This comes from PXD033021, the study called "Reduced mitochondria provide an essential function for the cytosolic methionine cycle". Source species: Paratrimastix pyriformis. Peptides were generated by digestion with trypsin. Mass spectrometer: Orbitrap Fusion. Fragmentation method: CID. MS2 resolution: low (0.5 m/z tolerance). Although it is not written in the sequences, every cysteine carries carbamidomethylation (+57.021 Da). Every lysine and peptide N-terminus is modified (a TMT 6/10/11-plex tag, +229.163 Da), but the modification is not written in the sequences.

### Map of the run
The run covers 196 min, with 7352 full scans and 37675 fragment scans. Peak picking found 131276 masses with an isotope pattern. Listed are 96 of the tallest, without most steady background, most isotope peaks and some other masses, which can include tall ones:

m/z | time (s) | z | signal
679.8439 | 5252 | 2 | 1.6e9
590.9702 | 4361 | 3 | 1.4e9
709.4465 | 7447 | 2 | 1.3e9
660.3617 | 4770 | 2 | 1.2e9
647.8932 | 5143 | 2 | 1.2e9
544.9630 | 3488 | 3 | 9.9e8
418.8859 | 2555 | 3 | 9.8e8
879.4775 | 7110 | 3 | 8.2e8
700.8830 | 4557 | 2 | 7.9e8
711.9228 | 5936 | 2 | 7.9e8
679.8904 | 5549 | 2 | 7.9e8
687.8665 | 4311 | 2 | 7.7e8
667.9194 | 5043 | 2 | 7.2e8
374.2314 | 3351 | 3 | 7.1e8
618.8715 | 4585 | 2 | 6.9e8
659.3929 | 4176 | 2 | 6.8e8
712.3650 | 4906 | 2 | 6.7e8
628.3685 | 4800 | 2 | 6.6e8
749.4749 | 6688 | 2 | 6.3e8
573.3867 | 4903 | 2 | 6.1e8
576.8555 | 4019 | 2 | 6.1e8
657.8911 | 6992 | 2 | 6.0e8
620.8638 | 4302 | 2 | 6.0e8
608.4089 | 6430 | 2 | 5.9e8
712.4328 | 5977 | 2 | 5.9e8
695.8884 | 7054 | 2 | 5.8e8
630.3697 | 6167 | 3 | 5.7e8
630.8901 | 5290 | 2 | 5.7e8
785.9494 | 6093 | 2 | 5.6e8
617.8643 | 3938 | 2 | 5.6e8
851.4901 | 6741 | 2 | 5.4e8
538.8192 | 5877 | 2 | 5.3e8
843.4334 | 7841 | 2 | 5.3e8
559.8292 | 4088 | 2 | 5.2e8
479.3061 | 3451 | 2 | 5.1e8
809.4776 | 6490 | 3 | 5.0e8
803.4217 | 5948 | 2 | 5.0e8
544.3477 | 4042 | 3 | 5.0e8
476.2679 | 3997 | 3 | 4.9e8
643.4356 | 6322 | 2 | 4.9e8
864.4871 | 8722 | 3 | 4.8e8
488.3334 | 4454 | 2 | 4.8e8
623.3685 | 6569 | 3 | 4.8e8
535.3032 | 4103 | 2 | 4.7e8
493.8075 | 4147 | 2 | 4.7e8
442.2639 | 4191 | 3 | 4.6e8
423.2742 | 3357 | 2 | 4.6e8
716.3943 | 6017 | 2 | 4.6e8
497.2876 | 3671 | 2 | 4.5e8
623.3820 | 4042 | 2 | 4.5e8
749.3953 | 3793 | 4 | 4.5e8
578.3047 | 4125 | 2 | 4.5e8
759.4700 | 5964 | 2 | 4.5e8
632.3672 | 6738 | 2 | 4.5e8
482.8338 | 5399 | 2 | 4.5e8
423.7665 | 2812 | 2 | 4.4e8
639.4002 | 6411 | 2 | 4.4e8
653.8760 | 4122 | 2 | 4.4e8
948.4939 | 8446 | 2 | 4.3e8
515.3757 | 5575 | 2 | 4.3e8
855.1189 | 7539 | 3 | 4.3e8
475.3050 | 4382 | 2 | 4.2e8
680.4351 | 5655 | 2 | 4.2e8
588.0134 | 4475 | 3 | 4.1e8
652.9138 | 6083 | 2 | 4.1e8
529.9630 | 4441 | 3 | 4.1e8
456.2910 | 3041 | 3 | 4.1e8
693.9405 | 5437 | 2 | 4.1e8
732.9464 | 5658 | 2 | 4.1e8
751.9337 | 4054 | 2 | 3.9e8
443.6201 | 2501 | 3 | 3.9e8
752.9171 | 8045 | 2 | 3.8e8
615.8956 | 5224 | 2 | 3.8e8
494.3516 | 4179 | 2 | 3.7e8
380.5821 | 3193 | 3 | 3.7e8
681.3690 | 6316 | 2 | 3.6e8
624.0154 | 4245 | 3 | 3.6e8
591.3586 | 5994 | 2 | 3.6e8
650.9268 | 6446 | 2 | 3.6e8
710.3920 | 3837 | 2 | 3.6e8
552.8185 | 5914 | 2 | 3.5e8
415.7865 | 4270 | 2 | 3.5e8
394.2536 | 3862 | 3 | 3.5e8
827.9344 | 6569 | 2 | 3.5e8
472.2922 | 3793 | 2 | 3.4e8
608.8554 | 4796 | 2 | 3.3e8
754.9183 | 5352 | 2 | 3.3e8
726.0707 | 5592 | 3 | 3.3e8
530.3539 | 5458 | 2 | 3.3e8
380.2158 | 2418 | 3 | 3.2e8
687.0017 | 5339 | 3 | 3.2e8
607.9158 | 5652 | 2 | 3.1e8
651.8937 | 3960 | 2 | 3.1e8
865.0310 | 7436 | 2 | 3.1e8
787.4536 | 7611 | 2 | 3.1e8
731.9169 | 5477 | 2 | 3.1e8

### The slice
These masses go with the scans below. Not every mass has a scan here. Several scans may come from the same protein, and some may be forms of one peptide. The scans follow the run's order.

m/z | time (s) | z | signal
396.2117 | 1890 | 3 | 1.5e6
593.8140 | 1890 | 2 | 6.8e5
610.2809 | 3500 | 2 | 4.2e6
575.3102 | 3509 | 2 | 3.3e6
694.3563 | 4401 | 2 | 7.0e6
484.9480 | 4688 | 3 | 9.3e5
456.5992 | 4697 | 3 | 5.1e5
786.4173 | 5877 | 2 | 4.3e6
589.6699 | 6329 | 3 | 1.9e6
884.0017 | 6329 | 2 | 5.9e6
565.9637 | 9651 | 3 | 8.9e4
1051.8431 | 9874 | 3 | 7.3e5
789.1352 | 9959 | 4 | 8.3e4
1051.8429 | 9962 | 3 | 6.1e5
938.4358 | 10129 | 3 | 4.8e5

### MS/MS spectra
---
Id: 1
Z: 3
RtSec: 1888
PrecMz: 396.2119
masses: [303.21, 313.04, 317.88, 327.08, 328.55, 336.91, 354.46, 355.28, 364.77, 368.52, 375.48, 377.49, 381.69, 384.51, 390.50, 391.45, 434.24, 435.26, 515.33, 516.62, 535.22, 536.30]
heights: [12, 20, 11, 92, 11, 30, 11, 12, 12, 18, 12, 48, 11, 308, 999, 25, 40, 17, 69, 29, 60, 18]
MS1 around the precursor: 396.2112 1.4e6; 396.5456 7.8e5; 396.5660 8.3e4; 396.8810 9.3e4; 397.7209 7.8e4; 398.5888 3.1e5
Top candidate: AVDHTMQR [fairly confident]
Source protein: glycine dehydrogenase (aminomethyl-transferring) (B0F465)
Marked peaks:
* 327.08 = b4++
* 336.91 = y5++
* 377.49 = b5++
* 390.50 = precursor-H2O+++
* 434.24 = y3
* 435.26 = y3 isotope
* 515.33 = b3
* 535.22 = y4
* 536.30 = y4 isotope

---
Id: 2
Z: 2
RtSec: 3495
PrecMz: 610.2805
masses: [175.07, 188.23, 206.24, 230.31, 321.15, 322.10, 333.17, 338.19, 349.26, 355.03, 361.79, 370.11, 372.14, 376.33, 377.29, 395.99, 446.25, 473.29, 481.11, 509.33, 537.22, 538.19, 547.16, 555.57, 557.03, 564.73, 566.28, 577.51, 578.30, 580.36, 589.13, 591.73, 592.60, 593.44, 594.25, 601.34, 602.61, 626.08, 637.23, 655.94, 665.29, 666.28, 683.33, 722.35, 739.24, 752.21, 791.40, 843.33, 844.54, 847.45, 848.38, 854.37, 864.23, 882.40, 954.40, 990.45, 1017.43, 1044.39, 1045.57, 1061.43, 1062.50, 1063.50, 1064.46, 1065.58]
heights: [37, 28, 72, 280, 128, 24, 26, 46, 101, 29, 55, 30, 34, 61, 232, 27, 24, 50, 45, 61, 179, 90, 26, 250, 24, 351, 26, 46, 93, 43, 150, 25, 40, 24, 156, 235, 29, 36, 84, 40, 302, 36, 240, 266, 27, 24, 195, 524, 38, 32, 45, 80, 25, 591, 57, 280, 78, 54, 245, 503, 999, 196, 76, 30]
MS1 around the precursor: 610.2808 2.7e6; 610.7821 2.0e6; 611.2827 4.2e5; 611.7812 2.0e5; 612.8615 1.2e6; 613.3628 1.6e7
Top candidate: FCGAGCYR [confident]
Source protein: glycine dehydrogenase (aminomethyl-transferring) (B0F465)
Marked peaks:
* 175.07 = y1
* 321.15 = y2-NH3
* 338.19 = y2
* 349.26 = a1
* 377.29 = b1
* 481.11 = y3-NH3
* 509.33 = a2
* 537.22 = b2
* 566.28 = a3
* 594.25 = b3
* 601.34 = precursor-H2O++
* 665.29 = b4
* 683.33 = y6
* 722.35 = b5
* 843.33 = y7
* 854.37 = a6
* 882.40 = b6
* 1017.43 = a7
* 1045.57 = b7

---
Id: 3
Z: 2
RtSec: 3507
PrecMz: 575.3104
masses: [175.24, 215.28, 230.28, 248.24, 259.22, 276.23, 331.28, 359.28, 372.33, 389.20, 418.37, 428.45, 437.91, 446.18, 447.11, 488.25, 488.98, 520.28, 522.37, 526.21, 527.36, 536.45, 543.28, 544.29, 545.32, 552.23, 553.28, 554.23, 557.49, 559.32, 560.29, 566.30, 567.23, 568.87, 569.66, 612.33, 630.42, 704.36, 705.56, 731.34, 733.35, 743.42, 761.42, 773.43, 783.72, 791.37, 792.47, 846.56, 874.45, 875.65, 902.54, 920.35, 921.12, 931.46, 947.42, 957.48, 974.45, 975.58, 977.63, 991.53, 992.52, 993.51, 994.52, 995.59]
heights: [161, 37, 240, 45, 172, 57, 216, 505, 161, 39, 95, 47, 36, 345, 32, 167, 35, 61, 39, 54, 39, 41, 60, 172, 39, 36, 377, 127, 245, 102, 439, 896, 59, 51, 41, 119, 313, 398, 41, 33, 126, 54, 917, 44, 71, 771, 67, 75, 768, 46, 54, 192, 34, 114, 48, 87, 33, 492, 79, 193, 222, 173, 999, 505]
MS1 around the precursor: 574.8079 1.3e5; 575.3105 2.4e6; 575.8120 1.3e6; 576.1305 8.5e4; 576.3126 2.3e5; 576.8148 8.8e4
Top candidate: ESPSMLTR [confident]
Source protein: DNA-directed RNA polymerase III subunit RPC3 (PAPYR_3445, A0ABQ8URR7)
Marked peaks:
* 175.24 = y1
* 259.22 = y2-NH3
* 276.23 = y2
* 331.28 = a1
* 359.28 = b1
* 372.33 = y3-NH3
* 389.20 = y3
* 418.37 = a2
* 428.45 = b2-H2O
* 446.18 = b2
* 447.11 = b2 isotope
* 520.28 = y4
* 543.28 = b3
* 566.30 = precursor-H2O++
* 612.33 = b4-H2O
* 630.42 = b4
* 704.36 = y6
* 733.35 = a5
* 743.42 = b5-H2O
* 761.42 = b5
* 773.43 = y7-H2O
* 791.37 = y7
* 792.47 = y7 isotope
* 846.56 = a6
* 874.45 = b6
* 875.65 = b6 isotope
* 957.48 = b7-H2O
* 975.58 = b7

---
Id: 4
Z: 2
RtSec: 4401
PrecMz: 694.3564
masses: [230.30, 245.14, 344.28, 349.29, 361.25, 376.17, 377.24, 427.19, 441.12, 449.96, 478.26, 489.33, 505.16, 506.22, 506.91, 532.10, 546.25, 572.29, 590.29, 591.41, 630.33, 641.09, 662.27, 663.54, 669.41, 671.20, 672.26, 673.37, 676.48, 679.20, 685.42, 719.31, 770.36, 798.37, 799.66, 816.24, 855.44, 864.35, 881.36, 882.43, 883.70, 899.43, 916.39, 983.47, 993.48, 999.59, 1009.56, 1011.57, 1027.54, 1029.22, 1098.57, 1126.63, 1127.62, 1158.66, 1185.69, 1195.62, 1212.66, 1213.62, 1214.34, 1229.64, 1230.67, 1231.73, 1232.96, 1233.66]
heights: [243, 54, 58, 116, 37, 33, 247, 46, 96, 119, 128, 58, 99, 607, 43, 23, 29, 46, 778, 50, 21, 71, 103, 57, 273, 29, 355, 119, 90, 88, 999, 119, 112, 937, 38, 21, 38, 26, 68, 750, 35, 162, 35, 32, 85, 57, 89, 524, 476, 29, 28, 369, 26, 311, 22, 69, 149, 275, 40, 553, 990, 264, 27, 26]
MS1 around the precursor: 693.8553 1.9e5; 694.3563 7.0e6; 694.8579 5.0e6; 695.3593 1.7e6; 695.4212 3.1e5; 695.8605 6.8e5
Top candidate: FEYETQVSR [confident]
Source protein: glycine dehydrogenase (aminomethyl-transferring) (B0F465)
Marked peaks:
* 344.28 = y3-NH3
* 349.29 = a1
* 361.25 = y3
* 377.24 = b1
* 478.26 = a2
* 489.33 = y4
* 506.22 = b2 or y8++
* 572.29 = y5-H2O
* 590.29 = y5
* 591.41 = y5 isotope
* 669.41 = b3
* 685.42 = precursor-H2O++
* 719.31 = y6
* 770.36 = a4
* 798.37 = b4
* 864.35 = y7-H2O
* 881.36 = b5-H2O
* 882.43 = y7
* 899.43 = b5
* 993.48 = y8-H2O
* 999.59 = a6
* 1009.56 = b6-H2O
* 1011.57 = y8
* 1027.54 = b6
* 1098.57 = a7
* 1126.63 = b7
* 1127.62 = b7 isotope
* 1185.69 = a8
* 1195.62 = b8-H2O
* 1213.62 = b8

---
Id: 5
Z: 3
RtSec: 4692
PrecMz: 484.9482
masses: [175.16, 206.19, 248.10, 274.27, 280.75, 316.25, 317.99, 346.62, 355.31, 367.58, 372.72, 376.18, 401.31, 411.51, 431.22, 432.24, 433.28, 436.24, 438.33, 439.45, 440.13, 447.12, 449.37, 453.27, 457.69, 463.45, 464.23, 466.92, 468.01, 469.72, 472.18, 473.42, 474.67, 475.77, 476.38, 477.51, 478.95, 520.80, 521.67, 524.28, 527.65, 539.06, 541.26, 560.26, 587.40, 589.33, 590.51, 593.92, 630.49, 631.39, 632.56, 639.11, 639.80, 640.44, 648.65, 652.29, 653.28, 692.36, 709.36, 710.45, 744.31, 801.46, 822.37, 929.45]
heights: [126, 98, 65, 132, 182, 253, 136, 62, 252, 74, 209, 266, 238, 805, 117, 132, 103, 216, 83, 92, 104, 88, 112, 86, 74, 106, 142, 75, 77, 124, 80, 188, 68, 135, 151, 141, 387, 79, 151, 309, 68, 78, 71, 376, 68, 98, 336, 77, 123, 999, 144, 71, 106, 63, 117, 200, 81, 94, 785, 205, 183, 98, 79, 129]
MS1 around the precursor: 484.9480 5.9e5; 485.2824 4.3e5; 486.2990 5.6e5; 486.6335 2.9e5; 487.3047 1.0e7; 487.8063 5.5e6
Top candidate: MAQALGQIHVR [confident]
Source protein: Vacuolar-sorting protein 54 (PAPYR_1858, A0ABQ8URH0)
Marked peaks:
* 175.16 = y1
* 206.19 = y3++
* 274.27 = y2
* 355.31 = y6++
* 372.72 = b5++
* 401.31 = b6++
* 411.51 = y7++ or y3
* 432.24 = b2
* 447.12 = y8++
* 478.95 = precursor-H2O+++
* 521.67 = b8++
* 524.28 = y4
* 560.26 = b3
* 590.51 = b9++
* 631.39 = b4
* 632.56 = b4 isotope
* 639.80 = b10++
* 652.29 = y5
* 653.28 = y5 isotope
* 709.36 = y6
* 710.45 = y6 isotope
* 744.31 = b5
* 801.46 = b6
* 822.37 = y7
* 929.45 = b7

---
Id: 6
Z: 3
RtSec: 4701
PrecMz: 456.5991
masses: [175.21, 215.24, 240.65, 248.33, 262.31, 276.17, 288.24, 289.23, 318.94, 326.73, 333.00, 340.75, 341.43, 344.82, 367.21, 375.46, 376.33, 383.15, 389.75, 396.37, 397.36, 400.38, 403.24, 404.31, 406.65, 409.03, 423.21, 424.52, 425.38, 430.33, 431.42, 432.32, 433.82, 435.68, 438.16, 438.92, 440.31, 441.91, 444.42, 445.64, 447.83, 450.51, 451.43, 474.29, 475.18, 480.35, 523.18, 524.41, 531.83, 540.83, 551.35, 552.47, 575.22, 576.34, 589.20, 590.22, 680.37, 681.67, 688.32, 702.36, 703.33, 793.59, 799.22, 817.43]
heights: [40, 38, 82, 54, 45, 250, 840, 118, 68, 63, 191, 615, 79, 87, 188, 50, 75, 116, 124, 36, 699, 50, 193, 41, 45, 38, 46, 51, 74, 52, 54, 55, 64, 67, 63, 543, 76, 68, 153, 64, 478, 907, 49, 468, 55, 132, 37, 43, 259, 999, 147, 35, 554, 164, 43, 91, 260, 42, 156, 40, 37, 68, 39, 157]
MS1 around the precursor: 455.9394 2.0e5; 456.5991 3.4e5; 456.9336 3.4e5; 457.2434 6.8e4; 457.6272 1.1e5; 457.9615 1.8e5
Top candidate: HLAELTADLR [confident]
Source protein: Uncharacterized protein (PAPYR_8693, A0ABQ8UH72)
Marked peaks:
* 175.21 = y1
* 240.65 = b2++
* 276.17 = b3++
* 288.24 = y2
* 340.75 = b4++
* 344.82 = y6++
* 367.21 = b1
* 397.36 = b5++
* 403.24 = y3
* 404.31 = y3 isotope
* 438.92 = b6-H2O++
* 447.83 = b6++
* 450.51 = precursor-H2O+++
* 474.29 = y4
* 475.18 = y4 isotope
* 480.35 = b2
* 531.83 = b8-H2O++
* 540.83 = b8++
* 551.35 = b3
* 552.47 = b3 isotope
* 575.22 = y5
* 576.34 = y5 isotope
* 680.37 = b4
* 688.32 = y6
* 793.59 = b5
* 817.43 = y7

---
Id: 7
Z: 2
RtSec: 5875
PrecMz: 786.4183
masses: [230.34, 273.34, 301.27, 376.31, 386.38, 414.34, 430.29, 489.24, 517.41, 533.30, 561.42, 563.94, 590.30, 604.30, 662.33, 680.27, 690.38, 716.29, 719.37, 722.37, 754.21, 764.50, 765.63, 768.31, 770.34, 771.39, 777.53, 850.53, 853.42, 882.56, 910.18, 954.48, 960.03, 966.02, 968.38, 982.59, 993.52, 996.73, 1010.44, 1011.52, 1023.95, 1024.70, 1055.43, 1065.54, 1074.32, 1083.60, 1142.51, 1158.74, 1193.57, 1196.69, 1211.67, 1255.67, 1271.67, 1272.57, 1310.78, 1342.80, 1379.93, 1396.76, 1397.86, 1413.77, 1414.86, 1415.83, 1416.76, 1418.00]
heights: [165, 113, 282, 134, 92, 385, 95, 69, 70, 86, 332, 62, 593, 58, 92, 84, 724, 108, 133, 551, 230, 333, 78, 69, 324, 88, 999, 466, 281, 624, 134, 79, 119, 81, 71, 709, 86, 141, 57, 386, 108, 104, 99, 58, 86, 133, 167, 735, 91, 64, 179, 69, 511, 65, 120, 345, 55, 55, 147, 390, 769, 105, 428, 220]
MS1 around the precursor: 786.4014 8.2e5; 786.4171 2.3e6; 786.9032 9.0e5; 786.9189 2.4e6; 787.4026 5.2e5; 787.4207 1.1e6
Compared with scan 4, this peptide measures about 184.12 Da heavier. Shared peaks include scan 4's y4, y5, y6, y7 and y8. Moved by the same mass: that scan's b1 to 561.42 (b3 here), b3 to 853.42 (b5 here), b4 to 982.59 (b6 here), b5 to 1083.60 (b7 here), b6 to 1211.67 (b8 here).
Top candidate: ALFEYETQVSR [confident]
Source protein: glycine dehydrogenase (aminomethyl-transferring) (B0F465)
Marked peaks:
* 273.34 = a1
* 301.27 = b1
* 386.38 = a2
* 414.34 = b2
* 489.24 = y4
* 533.30 = a3
* 561.42 = b3
* 590.30 = y5
* 690.38 = b4
* 719.37 = y6
* 777.53 = precursor-H2O++
* 853.42 = b5
* 882.56 = y7
* 954.48 = a6
* 982.59 = b6
* 993.52 = y8-H2O
* 1011.52 = y8
* 1065.54 = b7-H2O
* 1083.60 = b7
* 1158.74 = y9
* 1193.57 = b8-H2O
* 1211.67 = b8
* 1271.67 = y10
* 1272.57 = y10 isotope
* 1310.78 = b9
* 1379.93 = b10-H2O
* 1397.86 = b10

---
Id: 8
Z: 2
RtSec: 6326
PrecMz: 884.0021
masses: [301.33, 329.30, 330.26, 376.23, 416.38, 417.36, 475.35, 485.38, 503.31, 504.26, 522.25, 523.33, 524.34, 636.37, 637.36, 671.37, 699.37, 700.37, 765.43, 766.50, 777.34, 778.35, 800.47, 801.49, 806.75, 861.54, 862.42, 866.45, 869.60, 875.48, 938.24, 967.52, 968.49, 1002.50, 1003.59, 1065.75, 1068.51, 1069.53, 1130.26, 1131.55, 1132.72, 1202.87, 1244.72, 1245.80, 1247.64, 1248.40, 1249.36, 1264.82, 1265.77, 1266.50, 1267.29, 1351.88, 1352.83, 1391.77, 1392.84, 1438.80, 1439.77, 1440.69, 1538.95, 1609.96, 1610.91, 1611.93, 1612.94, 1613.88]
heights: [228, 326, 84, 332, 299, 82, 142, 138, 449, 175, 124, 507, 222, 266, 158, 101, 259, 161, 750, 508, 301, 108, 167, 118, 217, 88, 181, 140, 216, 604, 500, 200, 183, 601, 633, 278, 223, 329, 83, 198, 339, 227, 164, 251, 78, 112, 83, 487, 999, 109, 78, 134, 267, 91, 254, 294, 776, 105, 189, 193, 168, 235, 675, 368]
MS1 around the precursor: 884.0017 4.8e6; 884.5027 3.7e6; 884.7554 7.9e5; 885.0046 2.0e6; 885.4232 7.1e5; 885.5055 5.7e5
Top candidate: VSSPVTSDEIFK [confident]
Source protein: DNA-directed RNA polymerase III subunit RPC3 (PAPYR_3445, A0ABQ8URR7)
Marked peaks:
* 301.33 = a1
* 329.30 = b1
* 376.23 = y1
* 416.38 = b2
* 417.36 = b2 isotope
* 475.35 = a3 or y6-H2O++
* 485.38 = b3-H2O
* 503.31 = b3
* 504.26 = b3 isotope
* 523.33 = y2
* 524.34 = y2 isotope
* 636.37 = y3
* 671.37 = a5
* 699.37 = b5
* 765.43 = y4
* 800.47 = b6
* 862.42 = y5-H2O
* 967.52 = y6
* 1002.50 = b8
* 1068.51 = y7
* 1131.55 = b9
* 1244.72 = b10
* 1247.64 = y9-NH3
* 1264.82 = y9
* 1391.77 = b11
* 1438.80 = y11

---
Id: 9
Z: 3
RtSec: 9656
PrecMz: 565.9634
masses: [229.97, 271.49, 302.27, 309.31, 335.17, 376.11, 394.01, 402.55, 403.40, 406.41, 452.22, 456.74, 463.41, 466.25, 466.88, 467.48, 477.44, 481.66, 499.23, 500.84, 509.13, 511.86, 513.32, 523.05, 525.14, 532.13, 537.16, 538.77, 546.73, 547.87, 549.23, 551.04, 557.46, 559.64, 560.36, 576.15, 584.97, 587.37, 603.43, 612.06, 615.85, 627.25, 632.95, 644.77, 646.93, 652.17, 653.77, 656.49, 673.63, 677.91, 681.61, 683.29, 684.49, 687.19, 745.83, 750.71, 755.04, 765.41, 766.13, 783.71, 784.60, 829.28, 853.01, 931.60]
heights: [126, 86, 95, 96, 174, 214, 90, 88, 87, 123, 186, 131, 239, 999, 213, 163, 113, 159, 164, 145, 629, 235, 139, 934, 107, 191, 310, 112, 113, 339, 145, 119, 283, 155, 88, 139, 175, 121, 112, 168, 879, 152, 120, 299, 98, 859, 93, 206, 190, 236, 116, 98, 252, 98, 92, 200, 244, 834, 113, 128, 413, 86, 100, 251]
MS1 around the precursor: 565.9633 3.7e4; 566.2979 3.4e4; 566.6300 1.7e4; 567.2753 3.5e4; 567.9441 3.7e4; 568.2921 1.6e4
Top candidate: ELLAQFLDAMCR [confident]
Source protein: DNA-directed RNA polymerase III subunit RPC3 (PAPYR_3445, A0ABQ8URR7)
Marked peaks:
* 335.17 = y2
* 456.74 = y7++
* 466.25 = y3
* 523.05 = b7++
* 537.16 = y4
* 557.46 = a3
* 560.36 = precursor-H2O+++
* 615.85 = b9++
* 652.17 = y5
* 656.49 = b4
* 681.61 = b10++
* 765.41 = y6
* 784.60 = b5
* 931.60 = b6

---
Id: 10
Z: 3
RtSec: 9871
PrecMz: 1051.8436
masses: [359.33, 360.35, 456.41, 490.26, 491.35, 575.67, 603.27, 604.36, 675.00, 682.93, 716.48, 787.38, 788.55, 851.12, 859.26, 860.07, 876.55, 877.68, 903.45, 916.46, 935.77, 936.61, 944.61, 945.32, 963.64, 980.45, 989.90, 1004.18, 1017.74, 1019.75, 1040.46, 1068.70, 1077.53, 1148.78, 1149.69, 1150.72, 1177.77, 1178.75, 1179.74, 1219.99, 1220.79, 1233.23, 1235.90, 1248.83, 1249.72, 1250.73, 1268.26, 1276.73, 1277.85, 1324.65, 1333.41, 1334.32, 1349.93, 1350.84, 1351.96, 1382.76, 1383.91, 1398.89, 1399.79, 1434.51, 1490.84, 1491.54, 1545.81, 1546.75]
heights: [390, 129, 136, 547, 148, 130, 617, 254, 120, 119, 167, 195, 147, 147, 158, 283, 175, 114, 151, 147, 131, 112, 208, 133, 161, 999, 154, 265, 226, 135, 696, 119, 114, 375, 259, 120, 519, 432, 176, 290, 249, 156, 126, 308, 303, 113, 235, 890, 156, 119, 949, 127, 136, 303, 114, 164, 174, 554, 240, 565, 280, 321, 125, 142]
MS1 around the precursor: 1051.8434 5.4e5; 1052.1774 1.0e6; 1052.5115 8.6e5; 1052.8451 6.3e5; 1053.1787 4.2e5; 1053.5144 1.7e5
Top candidate: LLGTDFSNASM[Oxidation]YDGSTACTEAILMALR [confident]
Source protein: glycine dehydrogenase (aminomethyl-transferring) (B0F465)
Marked peaks:
* 359.33 = y3
* 360.35 = y3 isotope
* 456.41 = b2
* 490.26 = y4
* 491.35 = y4 isotope
* 603.27 = y5
* 604.36 = y5 isotope
* 716.48 = y6
* 787.38 = y7
* 876.55 = b6
* 877.68 = b6 isotope
* 916.46 = y8
* 944.61 = b16-H2O++
* 963.64 = b7
* 1017.74 = y9
* 1077.53 = b8
* 1148.78 = b9
* 1149.69 = b9 isotope
* 1177.77 = y10
* 1178.75 = y10 isotope
* 1219.99 = b21++
* 1235.90 = b10
* 1248.83 = y11
* 1249.72 = y11 isotope
* 1349.93 = y12 or y25++
* 1382.76 = b11
* 1383.91 = b11 isotope
* 1545.81 = b12
* 1546.75 = b12 isotope

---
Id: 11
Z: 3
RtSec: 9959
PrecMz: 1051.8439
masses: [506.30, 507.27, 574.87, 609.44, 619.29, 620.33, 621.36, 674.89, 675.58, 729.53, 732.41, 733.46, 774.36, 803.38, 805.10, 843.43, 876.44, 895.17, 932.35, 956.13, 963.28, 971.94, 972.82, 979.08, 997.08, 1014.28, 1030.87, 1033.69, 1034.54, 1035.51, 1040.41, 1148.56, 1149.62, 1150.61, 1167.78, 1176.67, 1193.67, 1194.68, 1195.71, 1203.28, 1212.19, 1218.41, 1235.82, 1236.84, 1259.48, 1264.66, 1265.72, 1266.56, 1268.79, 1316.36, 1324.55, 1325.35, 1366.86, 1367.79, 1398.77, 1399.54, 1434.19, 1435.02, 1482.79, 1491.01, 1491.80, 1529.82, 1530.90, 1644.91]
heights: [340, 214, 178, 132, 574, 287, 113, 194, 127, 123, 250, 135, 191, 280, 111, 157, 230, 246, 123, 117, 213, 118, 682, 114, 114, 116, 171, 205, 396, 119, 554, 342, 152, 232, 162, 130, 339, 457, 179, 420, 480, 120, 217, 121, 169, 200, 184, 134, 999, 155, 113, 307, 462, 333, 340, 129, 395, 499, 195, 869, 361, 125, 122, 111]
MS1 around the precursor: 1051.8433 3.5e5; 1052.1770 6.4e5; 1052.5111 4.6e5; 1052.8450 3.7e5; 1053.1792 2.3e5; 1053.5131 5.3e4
Top candidate: LLGTDFSNASMYDGSTACTEAILM[Oxidation]ALR [confident]
Source protein: glycine dehydrogenase (aminomethyl-transferring) (B0F465)
Marked peaks:
* 506.30 = y4
* 619.29 = y5
* 620.33 = y5 isotope
* 729.53 = b5
* 732.41 = y6
* 733.46 = y6 isotope
* 803.38 = y7
* 876.44 = b6
* 895.17 = b15++
* 932.35 = y8
* 971.94 = b17-H2O++
* 1148.56 = b9
* 1149.62 = b9 isotope
* 1193.67 = y10
* 1264.66 = y11
* 1265.72 = y11 isotope
* 1324.55 = b23++
* 1529.82 = b12
* 1530.90 = b12 isotope

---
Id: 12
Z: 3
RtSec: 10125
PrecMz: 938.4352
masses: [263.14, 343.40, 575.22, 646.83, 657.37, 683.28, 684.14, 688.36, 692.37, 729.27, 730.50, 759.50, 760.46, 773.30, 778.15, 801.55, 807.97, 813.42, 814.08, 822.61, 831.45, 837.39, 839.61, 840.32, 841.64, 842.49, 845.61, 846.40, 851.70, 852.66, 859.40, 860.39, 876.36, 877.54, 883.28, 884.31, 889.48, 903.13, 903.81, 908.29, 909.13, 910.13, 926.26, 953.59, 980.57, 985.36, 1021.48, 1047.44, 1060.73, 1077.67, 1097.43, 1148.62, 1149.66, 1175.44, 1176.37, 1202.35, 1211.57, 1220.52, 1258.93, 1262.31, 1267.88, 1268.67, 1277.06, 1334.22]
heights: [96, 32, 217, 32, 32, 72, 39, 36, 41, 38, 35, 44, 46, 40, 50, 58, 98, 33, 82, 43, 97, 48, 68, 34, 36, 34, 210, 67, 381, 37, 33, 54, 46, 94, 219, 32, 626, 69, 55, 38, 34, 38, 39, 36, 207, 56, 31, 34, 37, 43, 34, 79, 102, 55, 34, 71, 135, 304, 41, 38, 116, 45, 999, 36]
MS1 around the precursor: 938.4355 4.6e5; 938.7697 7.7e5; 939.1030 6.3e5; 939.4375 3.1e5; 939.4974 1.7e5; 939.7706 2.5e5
Compared with scan 10, the neutral mass is about 340.23 Da lighter. Recurring here: scan 10's b6, b8 and b9. Moved by the same mass: that scan's y5 to 263.14 (y2 here), y10 to 837.39 (y7 here), y11 to 908.29 (y8 here).
Top candidate: LLGTDFSNASM[Oxidation]YDGSTACTEAILM [fairly confident]
Source protein: glycine dehydrogenase (aminomethyl-transferring) (B0F465)
Marked peaks:
* 263.14 = y2
* 343.40 = b1
* 837.39 = y7
* 876.36 = b6
* 903.13 = b15++
* 908.29 = y8
* 953.59 = b16++
* 1077.67 = b8
* 1148.62 = b9

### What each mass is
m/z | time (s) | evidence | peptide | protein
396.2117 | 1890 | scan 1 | AVDHTMQR | glycine dehydrogenase (aminomethyl-transferring) (B0F465)
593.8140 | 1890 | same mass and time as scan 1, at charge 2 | AVDHTMQR | glycine dehydrogenase (aminomethyl-transferring) (B0F465)
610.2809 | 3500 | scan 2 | FCGAGCYR | glycine dehydrogenase (aminomethyl-transferring) (B0F465)
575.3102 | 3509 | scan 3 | ESPSMLTR | DNA-directed RNA polymerase III subunit RPC3 (A0ABQ8URR7)
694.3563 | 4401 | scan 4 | FEYETQVSR | glycine dehydrogenase (aminomethyl-transferring) (B0F465)
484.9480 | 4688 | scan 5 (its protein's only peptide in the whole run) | MAQALGQIHVR | Vacuolar-sorting protein 54 (A0ABQ8URH0) (rests on one peptide)
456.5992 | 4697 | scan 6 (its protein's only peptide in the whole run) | HLAELTADLR | Uncharacterized protein (A0ABQ8UH72) (rests on one peptide)
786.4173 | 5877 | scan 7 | ALFEYETQVSR | glycine dehydrogenase (aminomethyl-transferring) (B0F465)
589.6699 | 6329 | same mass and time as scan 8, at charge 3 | VSSPVTSDEIFK | DNA-directed RNA polymerase III subunit RPC3 (A0ABQ8URR7)
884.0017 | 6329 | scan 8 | VSSPVTSDEIFK | DNA-directed RNA polymerase III subunit RPC3 (A0ABQ8URR7)
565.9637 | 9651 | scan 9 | ELLAQFLDAMCR | DNA-directed RNA polymerase III subunit RPC3 (A0ABQ8URR7)
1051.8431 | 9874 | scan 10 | LLGTDFSNASM[Oxidation]YDGSTACTEAILMALR | glycine dehydrogenase (aminomethyl-transferring) (B0F465)
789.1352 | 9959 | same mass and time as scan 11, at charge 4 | LLGTDFSNASMYDGSTACTEAILM[Oxidation]ALR | glycine dehydrogenase (aminomethyl-transferring) (B0F465)
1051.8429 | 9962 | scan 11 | LLGTDFSNASMYDGSTACTEAILM[Oxidation]ALR | glycine dehydrogenase (aminomethyl-transferring) (B0F465)
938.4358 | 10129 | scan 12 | LLGTDFSNASM[Oxidation]YDGSTACTEAILM | glycine dehydrogenase (aminomethyl-transferring) (B0F465)

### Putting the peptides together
- Scans 1, 2, 4, 7, 10, 11 and 12: 6 peptides of glycine dehydrogenase (aminomethyl-transferring) (B0F465). These scans cover residues 84-91, 97-104 and 125-162 of its 462 residues.
- Scans 3, 8 and 9: 3 peptides of DNA-directed RNA polymerase III subunit RPC3 (PAPYR_3445, A0ABQ8URR7). These scans cover residues 358-369 and 380-399 of its 565 residues.